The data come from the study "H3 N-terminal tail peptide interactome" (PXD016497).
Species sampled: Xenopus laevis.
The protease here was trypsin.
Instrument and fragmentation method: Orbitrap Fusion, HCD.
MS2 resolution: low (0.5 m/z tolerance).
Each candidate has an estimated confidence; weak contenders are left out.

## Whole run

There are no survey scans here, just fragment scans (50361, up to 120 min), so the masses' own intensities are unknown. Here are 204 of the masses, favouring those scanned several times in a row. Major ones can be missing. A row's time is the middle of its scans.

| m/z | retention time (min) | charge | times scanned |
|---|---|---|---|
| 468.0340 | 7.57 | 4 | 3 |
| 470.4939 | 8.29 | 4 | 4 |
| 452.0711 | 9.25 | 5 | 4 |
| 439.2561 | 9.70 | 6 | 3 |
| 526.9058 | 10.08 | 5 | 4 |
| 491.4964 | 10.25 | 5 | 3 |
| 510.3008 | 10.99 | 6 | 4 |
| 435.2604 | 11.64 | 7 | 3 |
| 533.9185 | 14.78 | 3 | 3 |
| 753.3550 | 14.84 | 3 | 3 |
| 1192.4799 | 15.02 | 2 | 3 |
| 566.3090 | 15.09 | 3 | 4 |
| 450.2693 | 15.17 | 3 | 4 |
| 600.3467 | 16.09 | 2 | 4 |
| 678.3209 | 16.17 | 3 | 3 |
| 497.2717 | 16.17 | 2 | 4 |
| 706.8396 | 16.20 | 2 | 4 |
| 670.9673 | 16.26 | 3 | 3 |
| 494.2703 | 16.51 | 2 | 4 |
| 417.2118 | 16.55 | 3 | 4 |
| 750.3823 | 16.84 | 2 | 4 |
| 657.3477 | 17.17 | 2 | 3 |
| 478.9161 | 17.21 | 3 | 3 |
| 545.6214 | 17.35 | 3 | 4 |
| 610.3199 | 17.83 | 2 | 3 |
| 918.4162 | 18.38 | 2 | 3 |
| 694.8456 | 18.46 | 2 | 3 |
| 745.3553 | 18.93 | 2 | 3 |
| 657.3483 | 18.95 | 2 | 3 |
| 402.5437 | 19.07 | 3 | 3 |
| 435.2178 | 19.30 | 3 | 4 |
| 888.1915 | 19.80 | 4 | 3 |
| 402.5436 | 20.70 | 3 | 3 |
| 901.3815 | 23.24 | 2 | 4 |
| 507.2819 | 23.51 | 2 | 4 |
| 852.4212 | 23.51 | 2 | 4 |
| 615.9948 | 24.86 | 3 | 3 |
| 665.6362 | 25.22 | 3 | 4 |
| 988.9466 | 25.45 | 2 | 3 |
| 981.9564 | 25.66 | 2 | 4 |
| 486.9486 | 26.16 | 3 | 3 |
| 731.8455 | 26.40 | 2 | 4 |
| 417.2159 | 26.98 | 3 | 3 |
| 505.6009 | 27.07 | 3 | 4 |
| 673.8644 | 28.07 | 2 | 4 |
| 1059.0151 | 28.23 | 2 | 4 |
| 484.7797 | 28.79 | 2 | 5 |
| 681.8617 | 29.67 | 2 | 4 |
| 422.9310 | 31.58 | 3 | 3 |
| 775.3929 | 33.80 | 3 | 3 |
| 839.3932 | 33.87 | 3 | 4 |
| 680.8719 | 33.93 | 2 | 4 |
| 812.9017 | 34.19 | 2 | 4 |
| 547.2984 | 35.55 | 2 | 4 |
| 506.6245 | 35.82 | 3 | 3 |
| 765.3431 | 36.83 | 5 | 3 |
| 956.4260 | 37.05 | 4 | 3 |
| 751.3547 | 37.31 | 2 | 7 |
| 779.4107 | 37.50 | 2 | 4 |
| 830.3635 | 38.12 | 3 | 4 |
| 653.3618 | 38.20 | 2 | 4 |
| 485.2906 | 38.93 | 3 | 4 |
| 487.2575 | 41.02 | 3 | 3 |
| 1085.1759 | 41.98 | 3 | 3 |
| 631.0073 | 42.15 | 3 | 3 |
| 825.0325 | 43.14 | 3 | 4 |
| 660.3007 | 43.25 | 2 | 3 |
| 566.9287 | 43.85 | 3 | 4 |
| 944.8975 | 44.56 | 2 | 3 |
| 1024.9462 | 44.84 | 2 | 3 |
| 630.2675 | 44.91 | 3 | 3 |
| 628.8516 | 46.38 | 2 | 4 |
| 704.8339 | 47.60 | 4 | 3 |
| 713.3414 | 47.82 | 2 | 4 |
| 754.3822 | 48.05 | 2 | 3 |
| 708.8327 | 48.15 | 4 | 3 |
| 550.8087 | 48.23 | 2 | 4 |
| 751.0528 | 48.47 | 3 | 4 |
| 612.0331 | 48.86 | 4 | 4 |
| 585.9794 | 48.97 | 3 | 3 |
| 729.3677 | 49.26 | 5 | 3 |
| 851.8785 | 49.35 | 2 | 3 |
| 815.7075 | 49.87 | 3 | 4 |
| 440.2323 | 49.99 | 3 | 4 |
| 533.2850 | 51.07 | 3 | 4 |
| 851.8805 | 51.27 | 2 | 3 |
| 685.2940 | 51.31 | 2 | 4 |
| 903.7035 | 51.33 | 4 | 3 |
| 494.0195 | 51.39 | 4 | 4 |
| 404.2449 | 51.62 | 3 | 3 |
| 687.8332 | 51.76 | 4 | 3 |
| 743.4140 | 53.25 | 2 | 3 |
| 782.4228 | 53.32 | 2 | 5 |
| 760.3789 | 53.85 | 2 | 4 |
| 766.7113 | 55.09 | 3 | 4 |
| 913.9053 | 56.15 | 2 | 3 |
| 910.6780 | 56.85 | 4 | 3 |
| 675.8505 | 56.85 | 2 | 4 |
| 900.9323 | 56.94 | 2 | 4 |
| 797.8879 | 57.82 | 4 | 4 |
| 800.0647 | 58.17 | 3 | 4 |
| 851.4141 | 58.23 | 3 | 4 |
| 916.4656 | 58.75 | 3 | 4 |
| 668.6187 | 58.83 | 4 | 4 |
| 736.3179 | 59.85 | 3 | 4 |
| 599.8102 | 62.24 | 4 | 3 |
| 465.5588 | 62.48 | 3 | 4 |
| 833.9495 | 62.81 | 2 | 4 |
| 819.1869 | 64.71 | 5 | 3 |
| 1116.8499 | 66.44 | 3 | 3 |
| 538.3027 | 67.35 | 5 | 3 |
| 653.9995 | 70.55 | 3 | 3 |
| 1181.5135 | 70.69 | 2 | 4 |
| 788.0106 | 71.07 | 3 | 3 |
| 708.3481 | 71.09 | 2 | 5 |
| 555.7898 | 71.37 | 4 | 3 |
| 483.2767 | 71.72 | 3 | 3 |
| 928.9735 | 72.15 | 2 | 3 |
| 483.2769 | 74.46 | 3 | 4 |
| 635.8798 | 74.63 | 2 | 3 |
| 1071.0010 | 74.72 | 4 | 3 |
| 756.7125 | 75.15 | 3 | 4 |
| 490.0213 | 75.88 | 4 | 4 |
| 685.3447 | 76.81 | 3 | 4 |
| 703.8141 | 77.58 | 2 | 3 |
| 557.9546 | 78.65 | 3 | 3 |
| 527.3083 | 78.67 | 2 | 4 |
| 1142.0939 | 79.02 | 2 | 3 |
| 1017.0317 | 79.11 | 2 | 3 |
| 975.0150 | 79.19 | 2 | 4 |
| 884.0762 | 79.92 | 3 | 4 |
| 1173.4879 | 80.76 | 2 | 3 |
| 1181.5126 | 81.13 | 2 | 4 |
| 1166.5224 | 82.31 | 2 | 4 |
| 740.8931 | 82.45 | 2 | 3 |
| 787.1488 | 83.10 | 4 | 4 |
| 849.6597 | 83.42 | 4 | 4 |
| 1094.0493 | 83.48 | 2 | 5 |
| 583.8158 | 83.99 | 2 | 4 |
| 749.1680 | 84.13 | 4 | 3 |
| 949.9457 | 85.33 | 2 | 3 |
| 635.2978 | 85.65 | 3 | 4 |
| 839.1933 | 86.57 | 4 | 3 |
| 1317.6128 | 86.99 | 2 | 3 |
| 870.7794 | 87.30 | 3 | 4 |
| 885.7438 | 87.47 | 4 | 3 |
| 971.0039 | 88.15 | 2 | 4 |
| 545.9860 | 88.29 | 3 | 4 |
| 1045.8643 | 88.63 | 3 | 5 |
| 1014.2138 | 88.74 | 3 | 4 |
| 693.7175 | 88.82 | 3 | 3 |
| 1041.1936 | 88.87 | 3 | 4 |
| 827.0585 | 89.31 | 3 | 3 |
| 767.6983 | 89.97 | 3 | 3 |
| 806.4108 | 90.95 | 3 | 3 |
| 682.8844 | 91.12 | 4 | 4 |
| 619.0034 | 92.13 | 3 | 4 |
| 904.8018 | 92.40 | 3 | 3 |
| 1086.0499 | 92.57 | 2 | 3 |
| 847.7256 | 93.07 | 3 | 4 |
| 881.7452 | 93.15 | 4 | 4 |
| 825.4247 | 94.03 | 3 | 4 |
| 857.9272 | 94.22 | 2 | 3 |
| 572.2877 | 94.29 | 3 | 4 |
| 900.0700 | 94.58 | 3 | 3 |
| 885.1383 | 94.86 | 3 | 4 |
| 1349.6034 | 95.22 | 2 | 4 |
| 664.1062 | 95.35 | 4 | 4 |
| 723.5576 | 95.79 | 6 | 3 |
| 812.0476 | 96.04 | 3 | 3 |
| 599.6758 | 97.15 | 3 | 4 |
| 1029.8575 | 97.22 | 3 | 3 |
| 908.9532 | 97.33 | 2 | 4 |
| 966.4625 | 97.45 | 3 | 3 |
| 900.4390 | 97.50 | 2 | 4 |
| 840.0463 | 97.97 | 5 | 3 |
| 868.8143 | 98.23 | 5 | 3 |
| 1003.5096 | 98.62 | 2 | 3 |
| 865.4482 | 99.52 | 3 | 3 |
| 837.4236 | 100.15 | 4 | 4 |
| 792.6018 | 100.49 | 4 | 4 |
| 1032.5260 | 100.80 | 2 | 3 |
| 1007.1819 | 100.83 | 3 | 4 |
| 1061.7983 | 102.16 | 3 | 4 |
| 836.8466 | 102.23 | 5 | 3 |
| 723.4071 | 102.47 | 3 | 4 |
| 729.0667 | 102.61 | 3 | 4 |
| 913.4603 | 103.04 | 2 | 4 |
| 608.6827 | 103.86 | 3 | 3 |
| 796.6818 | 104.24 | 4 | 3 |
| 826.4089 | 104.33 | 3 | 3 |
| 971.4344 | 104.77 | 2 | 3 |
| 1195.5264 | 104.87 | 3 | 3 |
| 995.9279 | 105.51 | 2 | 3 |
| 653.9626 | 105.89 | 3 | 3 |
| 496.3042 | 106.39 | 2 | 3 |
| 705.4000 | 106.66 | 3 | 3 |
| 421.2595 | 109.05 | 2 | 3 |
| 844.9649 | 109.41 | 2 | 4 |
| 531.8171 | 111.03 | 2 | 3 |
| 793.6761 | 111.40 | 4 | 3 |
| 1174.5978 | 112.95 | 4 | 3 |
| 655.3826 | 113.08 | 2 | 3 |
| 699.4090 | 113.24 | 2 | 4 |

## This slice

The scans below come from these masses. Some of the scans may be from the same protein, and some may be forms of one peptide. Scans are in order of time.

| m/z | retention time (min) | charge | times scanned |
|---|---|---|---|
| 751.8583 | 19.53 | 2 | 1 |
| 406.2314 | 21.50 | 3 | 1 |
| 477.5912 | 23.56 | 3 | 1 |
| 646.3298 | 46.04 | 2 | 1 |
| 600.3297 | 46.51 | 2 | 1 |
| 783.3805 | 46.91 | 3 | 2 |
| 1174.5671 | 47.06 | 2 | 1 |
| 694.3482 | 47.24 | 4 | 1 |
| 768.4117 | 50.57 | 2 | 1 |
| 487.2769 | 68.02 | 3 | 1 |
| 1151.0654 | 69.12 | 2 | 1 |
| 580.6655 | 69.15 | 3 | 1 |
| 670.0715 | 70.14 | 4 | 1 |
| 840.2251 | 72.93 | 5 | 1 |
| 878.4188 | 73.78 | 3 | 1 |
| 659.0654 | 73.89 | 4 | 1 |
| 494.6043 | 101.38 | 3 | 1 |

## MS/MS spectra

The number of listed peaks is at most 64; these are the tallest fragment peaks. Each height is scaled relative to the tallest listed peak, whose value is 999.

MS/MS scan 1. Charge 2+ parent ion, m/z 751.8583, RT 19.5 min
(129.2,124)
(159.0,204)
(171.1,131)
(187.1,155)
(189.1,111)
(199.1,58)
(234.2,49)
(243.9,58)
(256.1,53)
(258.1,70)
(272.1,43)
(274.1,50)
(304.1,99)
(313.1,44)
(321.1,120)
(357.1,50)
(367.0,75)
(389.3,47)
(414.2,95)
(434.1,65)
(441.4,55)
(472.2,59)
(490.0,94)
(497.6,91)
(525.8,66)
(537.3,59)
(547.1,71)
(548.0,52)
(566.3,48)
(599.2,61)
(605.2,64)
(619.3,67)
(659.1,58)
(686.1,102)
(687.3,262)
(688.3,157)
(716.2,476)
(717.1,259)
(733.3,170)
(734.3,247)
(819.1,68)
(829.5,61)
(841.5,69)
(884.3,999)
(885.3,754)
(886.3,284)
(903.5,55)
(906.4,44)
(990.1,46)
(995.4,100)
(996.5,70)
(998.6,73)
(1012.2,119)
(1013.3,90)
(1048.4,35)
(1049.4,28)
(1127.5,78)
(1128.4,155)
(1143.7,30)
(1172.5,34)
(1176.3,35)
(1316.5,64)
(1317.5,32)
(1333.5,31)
Best candidate: SVSTDQPAPANGMAR at M+1 (prob. 99%)
Source protein: E1 ubiquitin-activating enzyme (uba1a, Q801S7)
Ion assignments:
434.1,y4
619.3,y6
716.2,y7
884.3,y9
1012.2,y10
1127.5,y11
187.1,b2
274.1,b3
490.0,b5
995.4,y10-NH3
256.1,b3-H2O
357.1,b4-H2O
472.2,b5-H2O
159.0,a2
687.3,a7
717.1,y7 isotope
996.5,y10-NH3 isotope
1013.3,y10 isotope

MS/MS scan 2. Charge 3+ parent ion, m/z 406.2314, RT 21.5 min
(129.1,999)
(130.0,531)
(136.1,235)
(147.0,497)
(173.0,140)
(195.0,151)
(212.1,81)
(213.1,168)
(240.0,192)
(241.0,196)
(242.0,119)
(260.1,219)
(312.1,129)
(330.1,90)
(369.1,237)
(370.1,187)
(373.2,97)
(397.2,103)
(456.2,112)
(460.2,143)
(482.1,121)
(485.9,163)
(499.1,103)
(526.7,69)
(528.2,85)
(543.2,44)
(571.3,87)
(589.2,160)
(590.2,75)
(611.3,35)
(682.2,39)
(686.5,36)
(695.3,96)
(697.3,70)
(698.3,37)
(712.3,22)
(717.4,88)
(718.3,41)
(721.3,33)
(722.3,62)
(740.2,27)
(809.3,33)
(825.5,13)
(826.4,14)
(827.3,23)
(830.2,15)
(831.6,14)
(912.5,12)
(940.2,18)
Best candidate: QEEIKESLIK (prob. 99%)
Source protein: E1 ubiquitin-activating enzyme (uba1a, Q801S7)
Ion assignments:
147.0,y1
260.1,y2
373.2,y3
460.2,y4
589.2,y5
717.4,y6
129.1,y1-H2O
241.0,b2-NH3
369.1,b3-H2O
482.1,b4-H2O
611.3,b5-NH3
740.2,b6-NH3
827.3,b7-NH3
526.7,b9-H2O 2+
240.0,b2-H2O or y6 3+
590.2,y5 isotope
718.3,y6 isotope

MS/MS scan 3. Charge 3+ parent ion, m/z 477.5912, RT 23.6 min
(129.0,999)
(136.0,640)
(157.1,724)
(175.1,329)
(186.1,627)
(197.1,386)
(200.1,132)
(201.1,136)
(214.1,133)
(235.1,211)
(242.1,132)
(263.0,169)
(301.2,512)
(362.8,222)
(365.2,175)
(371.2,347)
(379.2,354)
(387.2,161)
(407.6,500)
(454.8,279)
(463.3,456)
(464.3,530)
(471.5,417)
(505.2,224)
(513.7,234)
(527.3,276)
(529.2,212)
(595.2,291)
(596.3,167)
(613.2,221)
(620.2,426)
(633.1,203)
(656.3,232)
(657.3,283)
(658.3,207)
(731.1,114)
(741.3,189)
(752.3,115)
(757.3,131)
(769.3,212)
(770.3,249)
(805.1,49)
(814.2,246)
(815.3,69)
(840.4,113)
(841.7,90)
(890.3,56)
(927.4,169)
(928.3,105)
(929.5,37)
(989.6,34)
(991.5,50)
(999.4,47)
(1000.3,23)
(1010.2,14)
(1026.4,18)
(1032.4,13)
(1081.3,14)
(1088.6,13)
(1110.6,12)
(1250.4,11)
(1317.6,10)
Best candidate: QLYVLGHDAMKR (prob. 99%)
Source protein: E1 ubiquitin-activating enzyme (uba1a, Q801S7)
Ion assignments:
175.1,y1
505.2,y4
620.2,y5
757.3,y6
379.2,y6 2+
814.2,y7
407.6,y7 2+
927.4,y8
464.3,y8 2+
1026.4,y9
513.7,y9 2+
595.2,y10 2+
242.1,b2
157.1,y1-H2O
387.2,b3-H2O
656.3,b6-H2O
657.3,b6-NH3
454.8,b8-H2O 2+
214.1,a2
471.5,p-H2O 3+
136.0,imm Y
815.3,y7 isotope
928.3,y8 isotope

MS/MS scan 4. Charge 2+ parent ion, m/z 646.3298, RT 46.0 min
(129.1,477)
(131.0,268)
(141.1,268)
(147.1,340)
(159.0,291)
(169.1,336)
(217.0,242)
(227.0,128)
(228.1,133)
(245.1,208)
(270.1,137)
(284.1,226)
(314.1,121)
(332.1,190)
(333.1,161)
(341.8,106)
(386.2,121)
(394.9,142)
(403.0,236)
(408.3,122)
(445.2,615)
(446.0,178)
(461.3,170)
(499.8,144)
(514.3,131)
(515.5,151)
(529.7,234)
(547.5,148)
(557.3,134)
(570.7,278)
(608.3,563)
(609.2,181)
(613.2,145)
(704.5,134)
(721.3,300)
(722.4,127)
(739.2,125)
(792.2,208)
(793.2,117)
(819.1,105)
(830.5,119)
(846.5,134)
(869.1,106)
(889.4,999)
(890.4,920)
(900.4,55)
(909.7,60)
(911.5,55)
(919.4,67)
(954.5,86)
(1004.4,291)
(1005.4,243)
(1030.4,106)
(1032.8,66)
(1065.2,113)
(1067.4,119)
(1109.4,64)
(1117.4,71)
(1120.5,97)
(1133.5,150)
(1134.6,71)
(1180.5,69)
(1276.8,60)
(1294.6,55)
Best candidate: ASEDPAIFQSVK (prob. 99%)
Source protein: Phosphatidylinositol transfer protein beta isoform (XELAEV_18010436mg, A0A974DVC9)
Ion assignments:
147.1,y1
333.1,y3
461.3,y4
608.3,y5
721.3,y6
792.2,y7
889.4,y8
445.2,y8 2+
1004.4,y9
1133.5,y10
159.0,b2
403.0,b4
129.1,y1-H2O
228.1,y2-H2O
270.1,b3-H2O
131.0,a2
1117.4,a11
609.2,y5 isotope
722.4,y6 isotope
793.2,y7 isotope
1134.6,y10 isotope

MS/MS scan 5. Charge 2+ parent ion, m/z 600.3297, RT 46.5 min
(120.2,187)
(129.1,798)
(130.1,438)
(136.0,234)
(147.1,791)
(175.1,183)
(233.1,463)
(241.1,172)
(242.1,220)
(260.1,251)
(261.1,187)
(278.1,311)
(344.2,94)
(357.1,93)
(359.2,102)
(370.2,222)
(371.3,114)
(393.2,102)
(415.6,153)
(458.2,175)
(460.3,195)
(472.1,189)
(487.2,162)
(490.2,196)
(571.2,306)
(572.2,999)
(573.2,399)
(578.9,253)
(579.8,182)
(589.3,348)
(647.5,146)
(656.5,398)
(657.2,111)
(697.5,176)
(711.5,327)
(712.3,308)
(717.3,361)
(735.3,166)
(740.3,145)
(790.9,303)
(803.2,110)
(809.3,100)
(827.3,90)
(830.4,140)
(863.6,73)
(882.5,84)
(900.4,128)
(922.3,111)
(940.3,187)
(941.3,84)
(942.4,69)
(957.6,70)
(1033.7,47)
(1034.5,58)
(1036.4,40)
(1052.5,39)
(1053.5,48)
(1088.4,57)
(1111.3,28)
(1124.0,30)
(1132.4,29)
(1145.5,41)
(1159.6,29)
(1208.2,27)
Compared with scan 2, the neutral mass is about 17.03 Da lighter. Shared peaks include that scan's y1, y2, y4, y5 and y6.
Best candidate: (pyro)-QEEIKESLIK (prob. 99%)
Source protein: E1 ubiquitin-activating enzyme (uba1a, Q801S7)
Ion assignments:
147.1,y1
260.1,y2
460.3,y4
589.3,y5
717.3,y6
359.2,y6 2+
830.4,y7
415.6,y7 2+
1088.4,y9
241.1,b2
370.2,b3
740.3,b6
827.3,b7
940.3,b8
1053.5,b9
129.1,y1-H2O
242.1,y2-H2O
809.3,b7-H2O
922.3,b8-H2O
1036.4,b9-NH3
941.3,b8 isotope

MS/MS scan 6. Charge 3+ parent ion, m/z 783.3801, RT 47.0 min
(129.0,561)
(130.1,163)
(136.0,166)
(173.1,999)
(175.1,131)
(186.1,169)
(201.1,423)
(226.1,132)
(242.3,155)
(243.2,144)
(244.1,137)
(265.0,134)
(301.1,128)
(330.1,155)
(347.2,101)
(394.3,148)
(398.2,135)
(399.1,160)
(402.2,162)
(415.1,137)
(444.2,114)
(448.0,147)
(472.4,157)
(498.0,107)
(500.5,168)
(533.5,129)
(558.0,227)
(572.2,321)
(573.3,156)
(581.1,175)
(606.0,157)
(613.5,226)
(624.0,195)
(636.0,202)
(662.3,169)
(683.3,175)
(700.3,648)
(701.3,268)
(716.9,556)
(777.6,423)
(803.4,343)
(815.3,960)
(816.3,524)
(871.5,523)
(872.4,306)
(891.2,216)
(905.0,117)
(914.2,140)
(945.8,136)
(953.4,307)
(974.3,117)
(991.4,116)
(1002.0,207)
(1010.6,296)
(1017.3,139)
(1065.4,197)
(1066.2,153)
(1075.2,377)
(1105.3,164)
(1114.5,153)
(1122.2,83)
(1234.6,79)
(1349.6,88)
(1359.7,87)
Best candidate: SLENYHFVDENGKDQGINIR (prob. 99%)
Source protein: Clathrin interactor 1 S homeolog (clint1.S, Q63ZU4)
Ion assignments:
175.1,y1
402.2,y3
572.2,y5
700.3,y6
815.3,y7
472.4,y8 2+
1114.5,y10
558.0,y10 2+
803.4,y14 2+
871.5,y15 2+
953.4,y16 2+
716.9,y18 3+
201.1,b2
330.1,b3
444.2,b4
891.2,b7
1105.3,b9
1234.6,b10
974.3,b17 2+
683.3,y6-NH3
1122.2,y19-H2O 2+
173.1,a2
777.6,p-H2O 3+
136.0,imm Y
573.3,y5 isotope
701.3,y6 isotope
816.3,y7 isotope

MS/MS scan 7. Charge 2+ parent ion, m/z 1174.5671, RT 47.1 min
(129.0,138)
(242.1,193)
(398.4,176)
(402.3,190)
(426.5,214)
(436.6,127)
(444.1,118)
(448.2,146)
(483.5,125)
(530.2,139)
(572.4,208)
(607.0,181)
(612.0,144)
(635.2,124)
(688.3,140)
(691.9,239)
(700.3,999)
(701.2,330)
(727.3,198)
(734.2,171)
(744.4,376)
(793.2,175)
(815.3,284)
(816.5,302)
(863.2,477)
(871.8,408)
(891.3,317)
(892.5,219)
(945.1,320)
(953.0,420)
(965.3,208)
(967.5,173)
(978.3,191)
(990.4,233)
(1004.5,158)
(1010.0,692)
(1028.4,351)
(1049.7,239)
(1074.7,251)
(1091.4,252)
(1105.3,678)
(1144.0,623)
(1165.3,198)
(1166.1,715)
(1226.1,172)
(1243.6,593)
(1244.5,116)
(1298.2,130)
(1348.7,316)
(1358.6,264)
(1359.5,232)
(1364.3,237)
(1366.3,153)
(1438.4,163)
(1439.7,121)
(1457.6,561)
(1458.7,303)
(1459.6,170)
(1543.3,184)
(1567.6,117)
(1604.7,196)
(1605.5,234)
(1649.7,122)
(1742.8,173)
Same neutral mass as scan 6, at another charge and at about the same time. Recurring here: that scan's b7, b9, y3, y5, y6, y7, y15 2+ and y16 2+.
Best candidate: SLENYHFVDENGKDQGINIR (prob. 99%)
Source protein: Clathrin interactor 1 S homeolog (clint1.S, Q63ZU4)
Ion assignments:
402.3,y3
572.4,y5
700.3,y6
815.3,y7
1243.6,y11
1358.6,y12
1457.6,y13
1604.7,y14
871.8,y15 2+
953.0,y16 2+
1010.0,y17 2+
1074.7,y18 2+
444.1,b4
744.4,b6
891.3,b7
990.4,b8
1105.3,b9
1439.7,y13-H2O
727.3,b6-NH3
1165.3,p-H2O 2+
701.2,y6 isotope
1244.5,y11 isotope
1359.5,y12 isotope
1458.7,y13 isotope
1605.5,y14 isotope

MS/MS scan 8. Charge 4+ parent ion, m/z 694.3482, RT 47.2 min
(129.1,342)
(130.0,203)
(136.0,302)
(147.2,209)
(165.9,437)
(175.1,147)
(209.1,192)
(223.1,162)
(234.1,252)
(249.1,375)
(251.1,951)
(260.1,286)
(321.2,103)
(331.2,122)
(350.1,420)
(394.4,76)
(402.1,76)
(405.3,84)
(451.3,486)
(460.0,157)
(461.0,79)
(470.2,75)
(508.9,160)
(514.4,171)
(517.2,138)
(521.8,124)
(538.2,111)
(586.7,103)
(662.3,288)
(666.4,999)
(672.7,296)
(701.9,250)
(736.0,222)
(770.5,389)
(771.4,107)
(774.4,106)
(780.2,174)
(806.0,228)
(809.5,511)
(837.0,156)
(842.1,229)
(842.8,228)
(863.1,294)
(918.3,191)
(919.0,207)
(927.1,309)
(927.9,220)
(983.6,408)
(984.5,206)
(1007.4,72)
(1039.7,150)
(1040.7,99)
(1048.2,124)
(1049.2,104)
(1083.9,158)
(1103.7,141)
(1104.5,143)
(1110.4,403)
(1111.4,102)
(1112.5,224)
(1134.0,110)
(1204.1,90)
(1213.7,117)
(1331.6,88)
Best candidate: IHVSDQEIQNAHASLDDNRLEELK (prob. 99%)
Source protein: E1 ubiquitin-activating enzyme (uba1a, Q801S7)
Ion assignments:
147.2,y1
260.1,y2
394.4,y6 2+
451.3,y7 2+
508.9,y8 2+
1331.6,y11
666.4,y11 2+
701.9,y12 2+
770.5,y13 2+
806.0,y14 2+
863.1,y15 2+
927.1,y16 2+
983.6,y17 2+
1048.2,y18 2+
1112.5,y19 2+
780.2,y20 3+
251.1,b2
350.1,b3
405.3,b7 2+
129.1,y1-H2O
1204.1,y21-H2O 2+
662.3,b6-H2O
223.1,a2
809.5,b7 or y21 3+

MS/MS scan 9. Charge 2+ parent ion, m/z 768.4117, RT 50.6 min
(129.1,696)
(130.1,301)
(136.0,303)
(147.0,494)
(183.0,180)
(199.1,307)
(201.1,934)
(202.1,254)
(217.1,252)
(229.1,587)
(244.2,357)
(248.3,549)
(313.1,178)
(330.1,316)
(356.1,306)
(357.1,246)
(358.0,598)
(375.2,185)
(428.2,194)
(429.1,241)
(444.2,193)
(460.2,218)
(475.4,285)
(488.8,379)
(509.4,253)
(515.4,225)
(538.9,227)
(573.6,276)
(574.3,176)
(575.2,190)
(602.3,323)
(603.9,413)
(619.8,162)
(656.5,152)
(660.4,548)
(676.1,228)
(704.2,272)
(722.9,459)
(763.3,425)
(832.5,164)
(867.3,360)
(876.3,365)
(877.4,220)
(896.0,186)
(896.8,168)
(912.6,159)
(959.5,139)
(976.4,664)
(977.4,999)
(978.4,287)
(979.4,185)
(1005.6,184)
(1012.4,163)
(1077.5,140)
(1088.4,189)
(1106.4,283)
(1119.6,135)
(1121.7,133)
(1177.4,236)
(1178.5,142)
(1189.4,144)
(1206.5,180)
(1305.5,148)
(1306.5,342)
Best candidate: TDISDKITSDLVTK (prob. 99%)
Source protein: Cytoskeleton-associated protein 5-A-like isoform X1 (LOC108715250, A0A8J1KHR5)
Ion assignments:
147.0,y1
248.3,y2
460.2,y4
575.2,y5
763.3,y7
876.3,y8
1119.6,y10
1206.5,y11
603.9,y11 2+
217.1,b2
330.1,b3
538.9,b10 2+
129.1,y1-H2O
199.1,b2-H2O
660.4,b6 or y12 2+
877.4,y8 isotope

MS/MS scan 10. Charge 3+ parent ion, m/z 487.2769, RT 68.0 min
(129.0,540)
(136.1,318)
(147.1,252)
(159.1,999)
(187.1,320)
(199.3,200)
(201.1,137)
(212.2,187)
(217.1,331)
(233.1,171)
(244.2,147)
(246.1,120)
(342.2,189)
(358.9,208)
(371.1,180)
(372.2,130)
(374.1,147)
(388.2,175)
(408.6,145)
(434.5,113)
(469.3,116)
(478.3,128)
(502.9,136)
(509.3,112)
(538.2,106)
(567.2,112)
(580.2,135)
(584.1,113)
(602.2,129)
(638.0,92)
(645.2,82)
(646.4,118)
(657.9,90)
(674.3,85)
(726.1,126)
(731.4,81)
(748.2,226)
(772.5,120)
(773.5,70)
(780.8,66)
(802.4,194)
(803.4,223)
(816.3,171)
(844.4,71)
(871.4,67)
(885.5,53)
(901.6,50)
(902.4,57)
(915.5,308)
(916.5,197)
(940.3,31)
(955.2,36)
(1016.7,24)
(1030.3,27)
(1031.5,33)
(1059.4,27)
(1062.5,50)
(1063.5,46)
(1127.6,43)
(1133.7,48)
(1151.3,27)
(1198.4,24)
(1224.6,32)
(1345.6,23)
Best candidate: SVNPFLAEVDKLK (prob. 99%)
Source protein: Cytoskeleton-associated protein 5-A-like isoform X1 (LOC108715250, A0A8J1KHR5)
Ion assignments:
147.1,y1
388.2,y3
602.2,y5
731.4,y6
802.4,y7
915.5,y8
1062.5,y9
580.2,y10 2+
187.1,b2
129.0,y1-H2O
371.1,y3-NH3
159.1,a2
916.5,y8 isotope

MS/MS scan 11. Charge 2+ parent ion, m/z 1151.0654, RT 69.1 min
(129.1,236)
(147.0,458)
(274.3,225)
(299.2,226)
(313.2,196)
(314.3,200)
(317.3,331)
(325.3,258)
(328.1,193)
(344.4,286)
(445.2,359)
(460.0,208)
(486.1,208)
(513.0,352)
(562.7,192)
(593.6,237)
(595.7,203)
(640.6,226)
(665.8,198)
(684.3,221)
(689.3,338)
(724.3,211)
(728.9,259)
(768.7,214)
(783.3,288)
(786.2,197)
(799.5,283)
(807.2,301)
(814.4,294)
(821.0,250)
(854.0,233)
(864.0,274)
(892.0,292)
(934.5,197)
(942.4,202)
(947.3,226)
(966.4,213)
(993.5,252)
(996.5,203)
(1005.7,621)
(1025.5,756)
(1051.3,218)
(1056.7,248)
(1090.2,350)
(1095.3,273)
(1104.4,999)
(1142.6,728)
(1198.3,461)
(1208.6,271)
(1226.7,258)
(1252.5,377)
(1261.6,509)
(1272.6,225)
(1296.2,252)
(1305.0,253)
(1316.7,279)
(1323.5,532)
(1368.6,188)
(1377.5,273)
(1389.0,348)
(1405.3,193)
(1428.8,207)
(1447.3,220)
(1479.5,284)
Best candidate: NSRYDGQIAVFGSGFQEQLGK (prob. 90%)
Source protein: E1 ubiquitin-activating enzyme (uba1a, Q801S7)
Ion assignments:
147.0,y1
317.3,y3
445.2,y4
993.5,y9
934.5,b8
1104.4,b10
129.1,y1-H2O
299.2,y3-H2O
684.3,y6-H2O or y13 2+

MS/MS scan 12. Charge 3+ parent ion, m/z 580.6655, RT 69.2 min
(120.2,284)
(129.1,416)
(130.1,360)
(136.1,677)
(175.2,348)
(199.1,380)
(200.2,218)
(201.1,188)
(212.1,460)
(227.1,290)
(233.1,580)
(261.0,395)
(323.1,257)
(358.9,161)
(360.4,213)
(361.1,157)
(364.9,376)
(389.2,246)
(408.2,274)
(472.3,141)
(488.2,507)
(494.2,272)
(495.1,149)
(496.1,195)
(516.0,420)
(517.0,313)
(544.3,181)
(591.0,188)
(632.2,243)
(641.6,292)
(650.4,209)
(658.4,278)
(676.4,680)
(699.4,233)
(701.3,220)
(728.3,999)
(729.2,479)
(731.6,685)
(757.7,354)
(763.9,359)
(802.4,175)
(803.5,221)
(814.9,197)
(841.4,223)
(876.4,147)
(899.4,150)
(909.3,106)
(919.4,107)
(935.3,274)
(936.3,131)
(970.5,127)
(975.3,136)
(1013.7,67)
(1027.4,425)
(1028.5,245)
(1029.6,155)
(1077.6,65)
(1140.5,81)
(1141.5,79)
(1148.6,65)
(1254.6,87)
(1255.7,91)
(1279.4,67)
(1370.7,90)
Best candidate: FIQPNIGELPSALKGR (prob. 99%)
Source protein: Cytoskeleton-associated protein 5-A-like isoform X1 (LOC108715250, A0A8J1KHR5)
Ion assignments:
175.2,y1
544.3,y5
728.3,y7
364.9,y7 2+
841.4,y8
970.5,y9
1027.4,y10
1140.5,y11
1254.6,y12
676.4,y13 2+
494.2,y14 3+
261.0,b2
389.2,b3
899.4,b8
233.1,a2
361.1,a3
729.2,y7 isotope
1028.5,y10 isotope

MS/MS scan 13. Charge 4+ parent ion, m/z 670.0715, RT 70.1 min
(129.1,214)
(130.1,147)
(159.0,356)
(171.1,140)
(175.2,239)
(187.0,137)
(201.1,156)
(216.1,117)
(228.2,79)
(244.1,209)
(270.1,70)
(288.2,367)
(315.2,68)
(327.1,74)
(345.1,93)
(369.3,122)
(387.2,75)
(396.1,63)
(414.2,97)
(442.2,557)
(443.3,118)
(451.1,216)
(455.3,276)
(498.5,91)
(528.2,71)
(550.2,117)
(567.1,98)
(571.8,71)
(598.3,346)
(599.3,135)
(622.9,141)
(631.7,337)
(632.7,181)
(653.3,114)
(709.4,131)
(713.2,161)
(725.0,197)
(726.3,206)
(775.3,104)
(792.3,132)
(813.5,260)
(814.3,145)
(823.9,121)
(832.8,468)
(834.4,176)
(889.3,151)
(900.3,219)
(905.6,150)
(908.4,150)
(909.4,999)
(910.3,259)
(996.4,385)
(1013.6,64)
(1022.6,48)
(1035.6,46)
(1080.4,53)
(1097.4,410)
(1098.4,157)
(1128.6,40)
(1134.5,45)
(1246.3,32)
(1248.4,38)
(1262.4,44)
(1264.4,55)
Best candidate: SVTIHDQHNTEWTDLSSQFYLR (prob. 99%)
Source protein: a variant or close relative of E1 ubiquitin-activating enzyme (uba1a, Q801S7)
Ion assignments:
175.2,y1
288.2,y2
451.1,y3
598.3,y4
726.3,y5
813.5,y6
900.3,y7
1013.6,y8
1128.6,y9
1246.3,y20 2+
187.0,b2
653.3,b6
327.1,b6 2+
1262.4,b11
631.7,b11 2+
725.0,b12 2+
775.3,b13 2+
832.8,b14 2+
889.3,b15 2+
709.4,y5-NH3
996.4,y8-NH3
622.9,b11-H2O 2+
823.9,y13 2+ or b14-H2O 2+
159.0,imm W
599.3,y4 isotope
814.3,y6 isotope

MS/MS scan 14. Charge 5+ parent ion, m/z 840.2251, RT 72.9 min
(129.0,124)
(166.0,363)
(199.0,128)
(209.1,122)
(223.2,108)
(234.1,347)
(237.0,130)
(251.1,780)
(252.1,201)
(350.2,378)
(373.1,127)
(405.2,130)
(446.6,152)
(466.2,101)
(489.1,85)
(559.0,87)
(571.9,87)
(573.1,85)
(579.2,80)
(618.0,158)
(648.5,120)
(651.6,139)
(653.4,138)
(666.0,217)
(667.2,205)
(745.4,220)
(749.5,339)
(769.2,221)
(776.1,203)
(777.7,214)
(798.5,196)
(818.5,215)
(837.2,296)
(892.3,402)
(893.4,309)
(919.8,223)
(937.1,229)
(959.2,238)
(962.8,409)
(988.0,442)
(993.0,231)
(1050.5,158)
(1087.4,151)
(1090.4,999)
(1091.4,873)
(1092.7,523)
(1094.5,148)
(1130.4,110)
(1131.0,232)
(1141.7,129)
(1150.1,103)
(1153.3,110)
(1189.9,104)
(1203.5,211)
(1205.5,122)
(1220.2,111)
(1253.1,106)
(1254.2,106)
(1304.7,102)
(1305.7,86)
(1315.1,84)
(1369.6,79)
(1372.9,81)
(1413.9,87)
Relative to scan 8, this peptide measures about 1422.73 Da heavier. Recurring here: that scan's b2, b3 and b7 2+. Shifted by that mass, divided by the ion's charge: that scan's y8 2+ to 1220.2 (y21 2+ here).
Best candidate: IHVSDQEIQNAHASLDDNRLEELKHTLPTPESLGSFR (prob. 99%)
Source protein: E1 ubiquitin-activating enzyme (uba1a, Q801S7)
Ion assignments:
466.2,y4
579.2,y5
892.3,y8
446.6,y8 2+
1090.4,y10
1203.5,y11
1304.7,y12
1220.2,y21 2+
988.0,y26 3+
1092.7,y29 3+
1130.4,y30 3+
251.1,b2
350.2,b3
405.2,b7 2+
1050.5,b9
1315.1,b23 2+
1369.6,b24-H2O 2+
1091.4,y10 isotope
1305.7,y12 isotope

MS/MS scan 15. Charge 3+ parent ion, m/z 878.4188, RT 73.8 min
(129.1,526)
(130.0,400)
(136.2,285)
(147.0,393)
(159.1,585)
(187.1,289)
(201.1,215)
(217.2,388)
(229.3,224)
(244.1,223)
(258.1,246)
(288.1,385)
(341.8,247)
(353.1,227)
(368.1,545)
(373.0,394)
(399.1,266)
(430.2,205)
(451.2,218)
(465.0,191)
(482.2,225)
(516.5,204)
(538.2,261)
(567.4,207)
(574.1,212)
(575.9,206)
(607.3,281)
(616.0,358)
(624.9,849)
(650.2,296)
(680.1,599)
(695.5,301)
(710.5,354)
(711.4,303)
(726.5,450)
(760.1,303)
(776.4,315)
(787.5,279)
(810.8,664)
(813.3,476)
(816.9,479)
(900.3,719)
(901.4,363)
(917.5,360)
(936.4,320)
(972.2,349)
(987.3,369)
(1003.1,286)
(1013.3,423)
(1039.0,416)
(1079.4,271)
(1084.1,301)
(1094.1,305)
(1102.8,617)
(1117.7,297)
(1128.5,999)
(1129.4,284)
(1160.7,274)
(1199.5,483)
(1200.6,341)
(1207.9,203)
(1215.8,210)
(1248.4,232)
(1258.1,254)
Best candidate: SVTIHDQHNTDWADLSSQFYLR (prob. 99%)
Source protein: E1 ubiquitin-activating enzyme (uba1a, Q801S7)
Ion assignments:
451.2,y3
726.5,y5
813.3,y6
900.3,y7
1013.3,y8
1128.5,y9
1199.5,y10
187.1,b2
201.1,b4 2+
538.2,b5
567.4,b10 2+
1248.4,b11
624.9,b11 2+
810.8,b14 2+
288.1,y2 or b3
136.2,imm Y
159.1,imm W
901.4,y7 isotope
1129.4,y9 isotope
1200.6,y10 isotope

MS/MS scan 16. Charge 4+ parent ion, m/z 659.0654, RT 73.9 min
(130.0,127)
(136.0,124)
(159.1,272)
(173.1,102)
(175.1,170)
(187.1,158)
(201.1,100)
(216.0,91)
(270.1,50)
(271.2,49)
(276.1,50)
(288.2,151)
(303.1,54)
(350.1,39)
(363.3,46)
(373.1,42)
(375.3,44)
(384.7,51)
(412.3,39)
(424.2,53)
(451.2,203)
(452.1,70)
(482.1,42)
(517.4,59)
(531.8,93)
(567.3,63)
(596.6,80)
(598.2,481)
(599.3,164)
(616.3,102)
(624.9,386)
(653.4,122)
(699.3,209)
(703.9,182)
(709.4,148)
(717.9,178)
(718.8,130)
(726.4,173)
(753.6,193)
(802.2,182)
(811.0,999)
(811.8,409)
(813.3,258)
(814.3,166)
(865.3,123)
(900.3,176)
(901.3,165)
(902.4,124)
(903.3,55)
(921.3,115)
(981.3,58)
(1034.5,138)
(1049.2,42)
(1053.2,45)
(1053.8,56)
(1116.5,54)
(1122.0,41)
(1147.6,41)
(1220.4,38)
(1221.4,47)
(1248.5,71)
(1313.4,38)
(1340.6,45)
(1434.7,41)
The same neutral mass as scan 15, at another charge and at about the same time. The peaks in common include scan 15's b10 2+, b11, b11 2+, b14 2+, y3, y5, y6 and y7.
Best candidate: SVTIHDQHNTDWADLSSQFYLR (prob. 99%)
Source protein: E1 ubiquitin-activating enzyme (uba1a, Q801S7)
Ion assignments:
175.1,y1
288.2,y2
451.2,y3
598.2,y4
726.4,y5
813.3,y6
900.3,y7
699.3,y17 3+
187.1,b2
201.1,b4 2+
653.4,b6
567.3,b10 2+
1248.5,b11
624.9,b11 2+
1434.7,b12
717.9,b12 2+
753.6,b13 2+
811.0,b14 2+
1116.5,b10-NH3
136.0,imm Y
159.1,imm W
452.1,y3 isotope
599.3,y4 isotope
814.3,y6 isotope

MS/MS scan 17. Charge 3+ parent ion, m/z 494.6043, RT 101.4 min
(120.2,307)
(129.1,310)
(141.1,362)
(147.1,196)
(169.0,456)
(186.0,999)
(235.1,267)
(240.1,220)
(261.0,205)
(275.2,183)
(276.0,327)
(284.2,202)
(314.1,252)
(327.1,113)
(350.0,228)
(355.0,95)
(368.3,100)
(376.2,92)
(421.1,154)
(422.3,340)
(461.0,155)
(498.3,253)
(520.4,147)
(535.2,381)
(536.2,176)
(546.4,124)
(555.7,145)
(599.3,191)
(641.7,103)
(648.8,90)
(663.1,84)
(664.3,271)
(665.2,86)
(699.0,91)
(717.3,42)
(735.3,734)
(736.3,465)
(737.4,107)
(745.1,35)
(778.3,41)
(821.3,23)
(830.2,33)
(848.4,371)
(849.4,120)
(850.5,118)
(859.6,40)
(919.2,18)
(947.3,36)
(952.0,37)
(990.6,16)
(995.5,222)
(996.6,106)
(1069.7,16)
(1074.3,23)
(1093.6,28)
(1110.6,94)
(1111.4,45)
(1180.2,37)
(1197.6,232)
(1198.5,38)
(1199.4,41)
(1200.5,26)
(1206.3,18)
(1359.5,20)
Best candidate: ANVSDFLAEIFKK (prob. 99%)
Source protein: Cytoskeleton-associated protein 5-A-like isoform X1 (LOC108715250, A0A8J1KHR5)
Ion assignments:
147.1,y1
275.2,y2
422.3,y3
535.2,y4
664.3,y5
735.3,y6
368.3,y6 2+
848.4,y7
995.5,y8
498.3,y8 2+
1110.6,y9
555.7,y9 2+
1197.6,y10
599.3,y10 2+
648.8,y11 2+
186.0,b2
947.3,b9
129.1,y1-H2O
717.3,y6-H2O
1093.6,y9-NH3
169.0,b2-NH3
355.0,b4-NH3
120.2,imm F
536.2,y4 isotope
665.2,y5 isotope
849.4,y7 isotope
996.6,y8 isotope
1111.4,y9 isotope
1198.5,y10 isotope

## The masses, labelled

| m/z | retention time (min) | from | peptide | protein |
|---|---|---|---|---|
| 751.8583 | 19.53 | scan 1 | SVSTDQPAPANGMAR at M+1 | uba1a |
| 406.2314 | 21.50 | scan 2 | QEEIKESLIK | uba1a |
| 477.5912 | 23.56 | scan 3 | QLYVLGHDAMKR | uba1a |
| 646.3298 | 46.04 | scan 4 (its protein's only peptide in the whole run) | ASEDPAIFQSVK | Phosphatidylinositol transfer protein beta isoform (A0A974DVC9) (rests on one peptide) |
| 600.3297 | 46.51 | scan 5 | (pyro)-QEEIKESLIK | uba1a |
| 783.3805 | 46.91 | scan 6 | SLENYHFVDENGKDQGINIR | clint1.S |
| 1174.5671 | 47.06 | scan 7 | SLENYHFVDENGKDQGINIR | clint1.S |
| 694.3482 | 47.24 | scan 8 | IHVSDQEIQNAHASLDDNRLEELK | uba1a |
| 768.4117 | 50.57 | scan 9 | TDISDKITSDLVTK | Cytoskeleton-associated protein 5-A-like isoform X1 (A0A8J1KHR5) |
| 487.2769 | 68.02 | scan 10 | SVNPFLAEVDKLK | Cytoskeleton-associated protein 5-A-like isoform X1 (A0A8J1KHR5) |
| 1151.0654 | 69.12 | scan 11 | NSRYDGQIAVFGSGFQEQLGK | uba1a |
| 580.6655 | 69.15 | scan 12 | FIQPNIGELPSALKGR | Cytoskeleton-associated protein 5-A-like isoform X1 (A0A8J1KHR5) |
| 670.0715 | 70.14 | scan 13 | SVTIHDQHNTEWTDLSSQFYLR | a variant or close relative of uba1a |
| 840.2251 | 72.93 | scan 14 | IHVSDQEIQNAHASLDDNRLEELKHTLPTPESLGSFR | uba1a |
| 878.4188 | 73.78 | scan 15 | SVTIHDQHNTDWADLSSQFYLR | uba1a |
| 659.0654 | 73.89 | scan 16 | SVTIHDQHNTDWADLSSQFYLR | uba1a |
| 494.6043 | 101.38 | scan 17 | ANVSDFLAEIFKK | Cytoskeleton-associated protein 5-A-like isoform X1 (A0A8J1KHR5) |

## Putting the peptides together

- Scans 1, 2, 3, 5, 8, 11, 13, 14, 15 and 16: 8 peptides of E1 ubiquitin-activating enzyme (uba1a, Q801S7) or of its close relatives.
- Scans 9, 10, 12 and 17: 4 peptides of Cytoskeleton-associated protein 5-A-like isoform X1 (LOC108715250, A0A8J1KHR5). These scans cover residues 473-485, 852-865, 890-905 and 1863-1875 of its 2069 residues.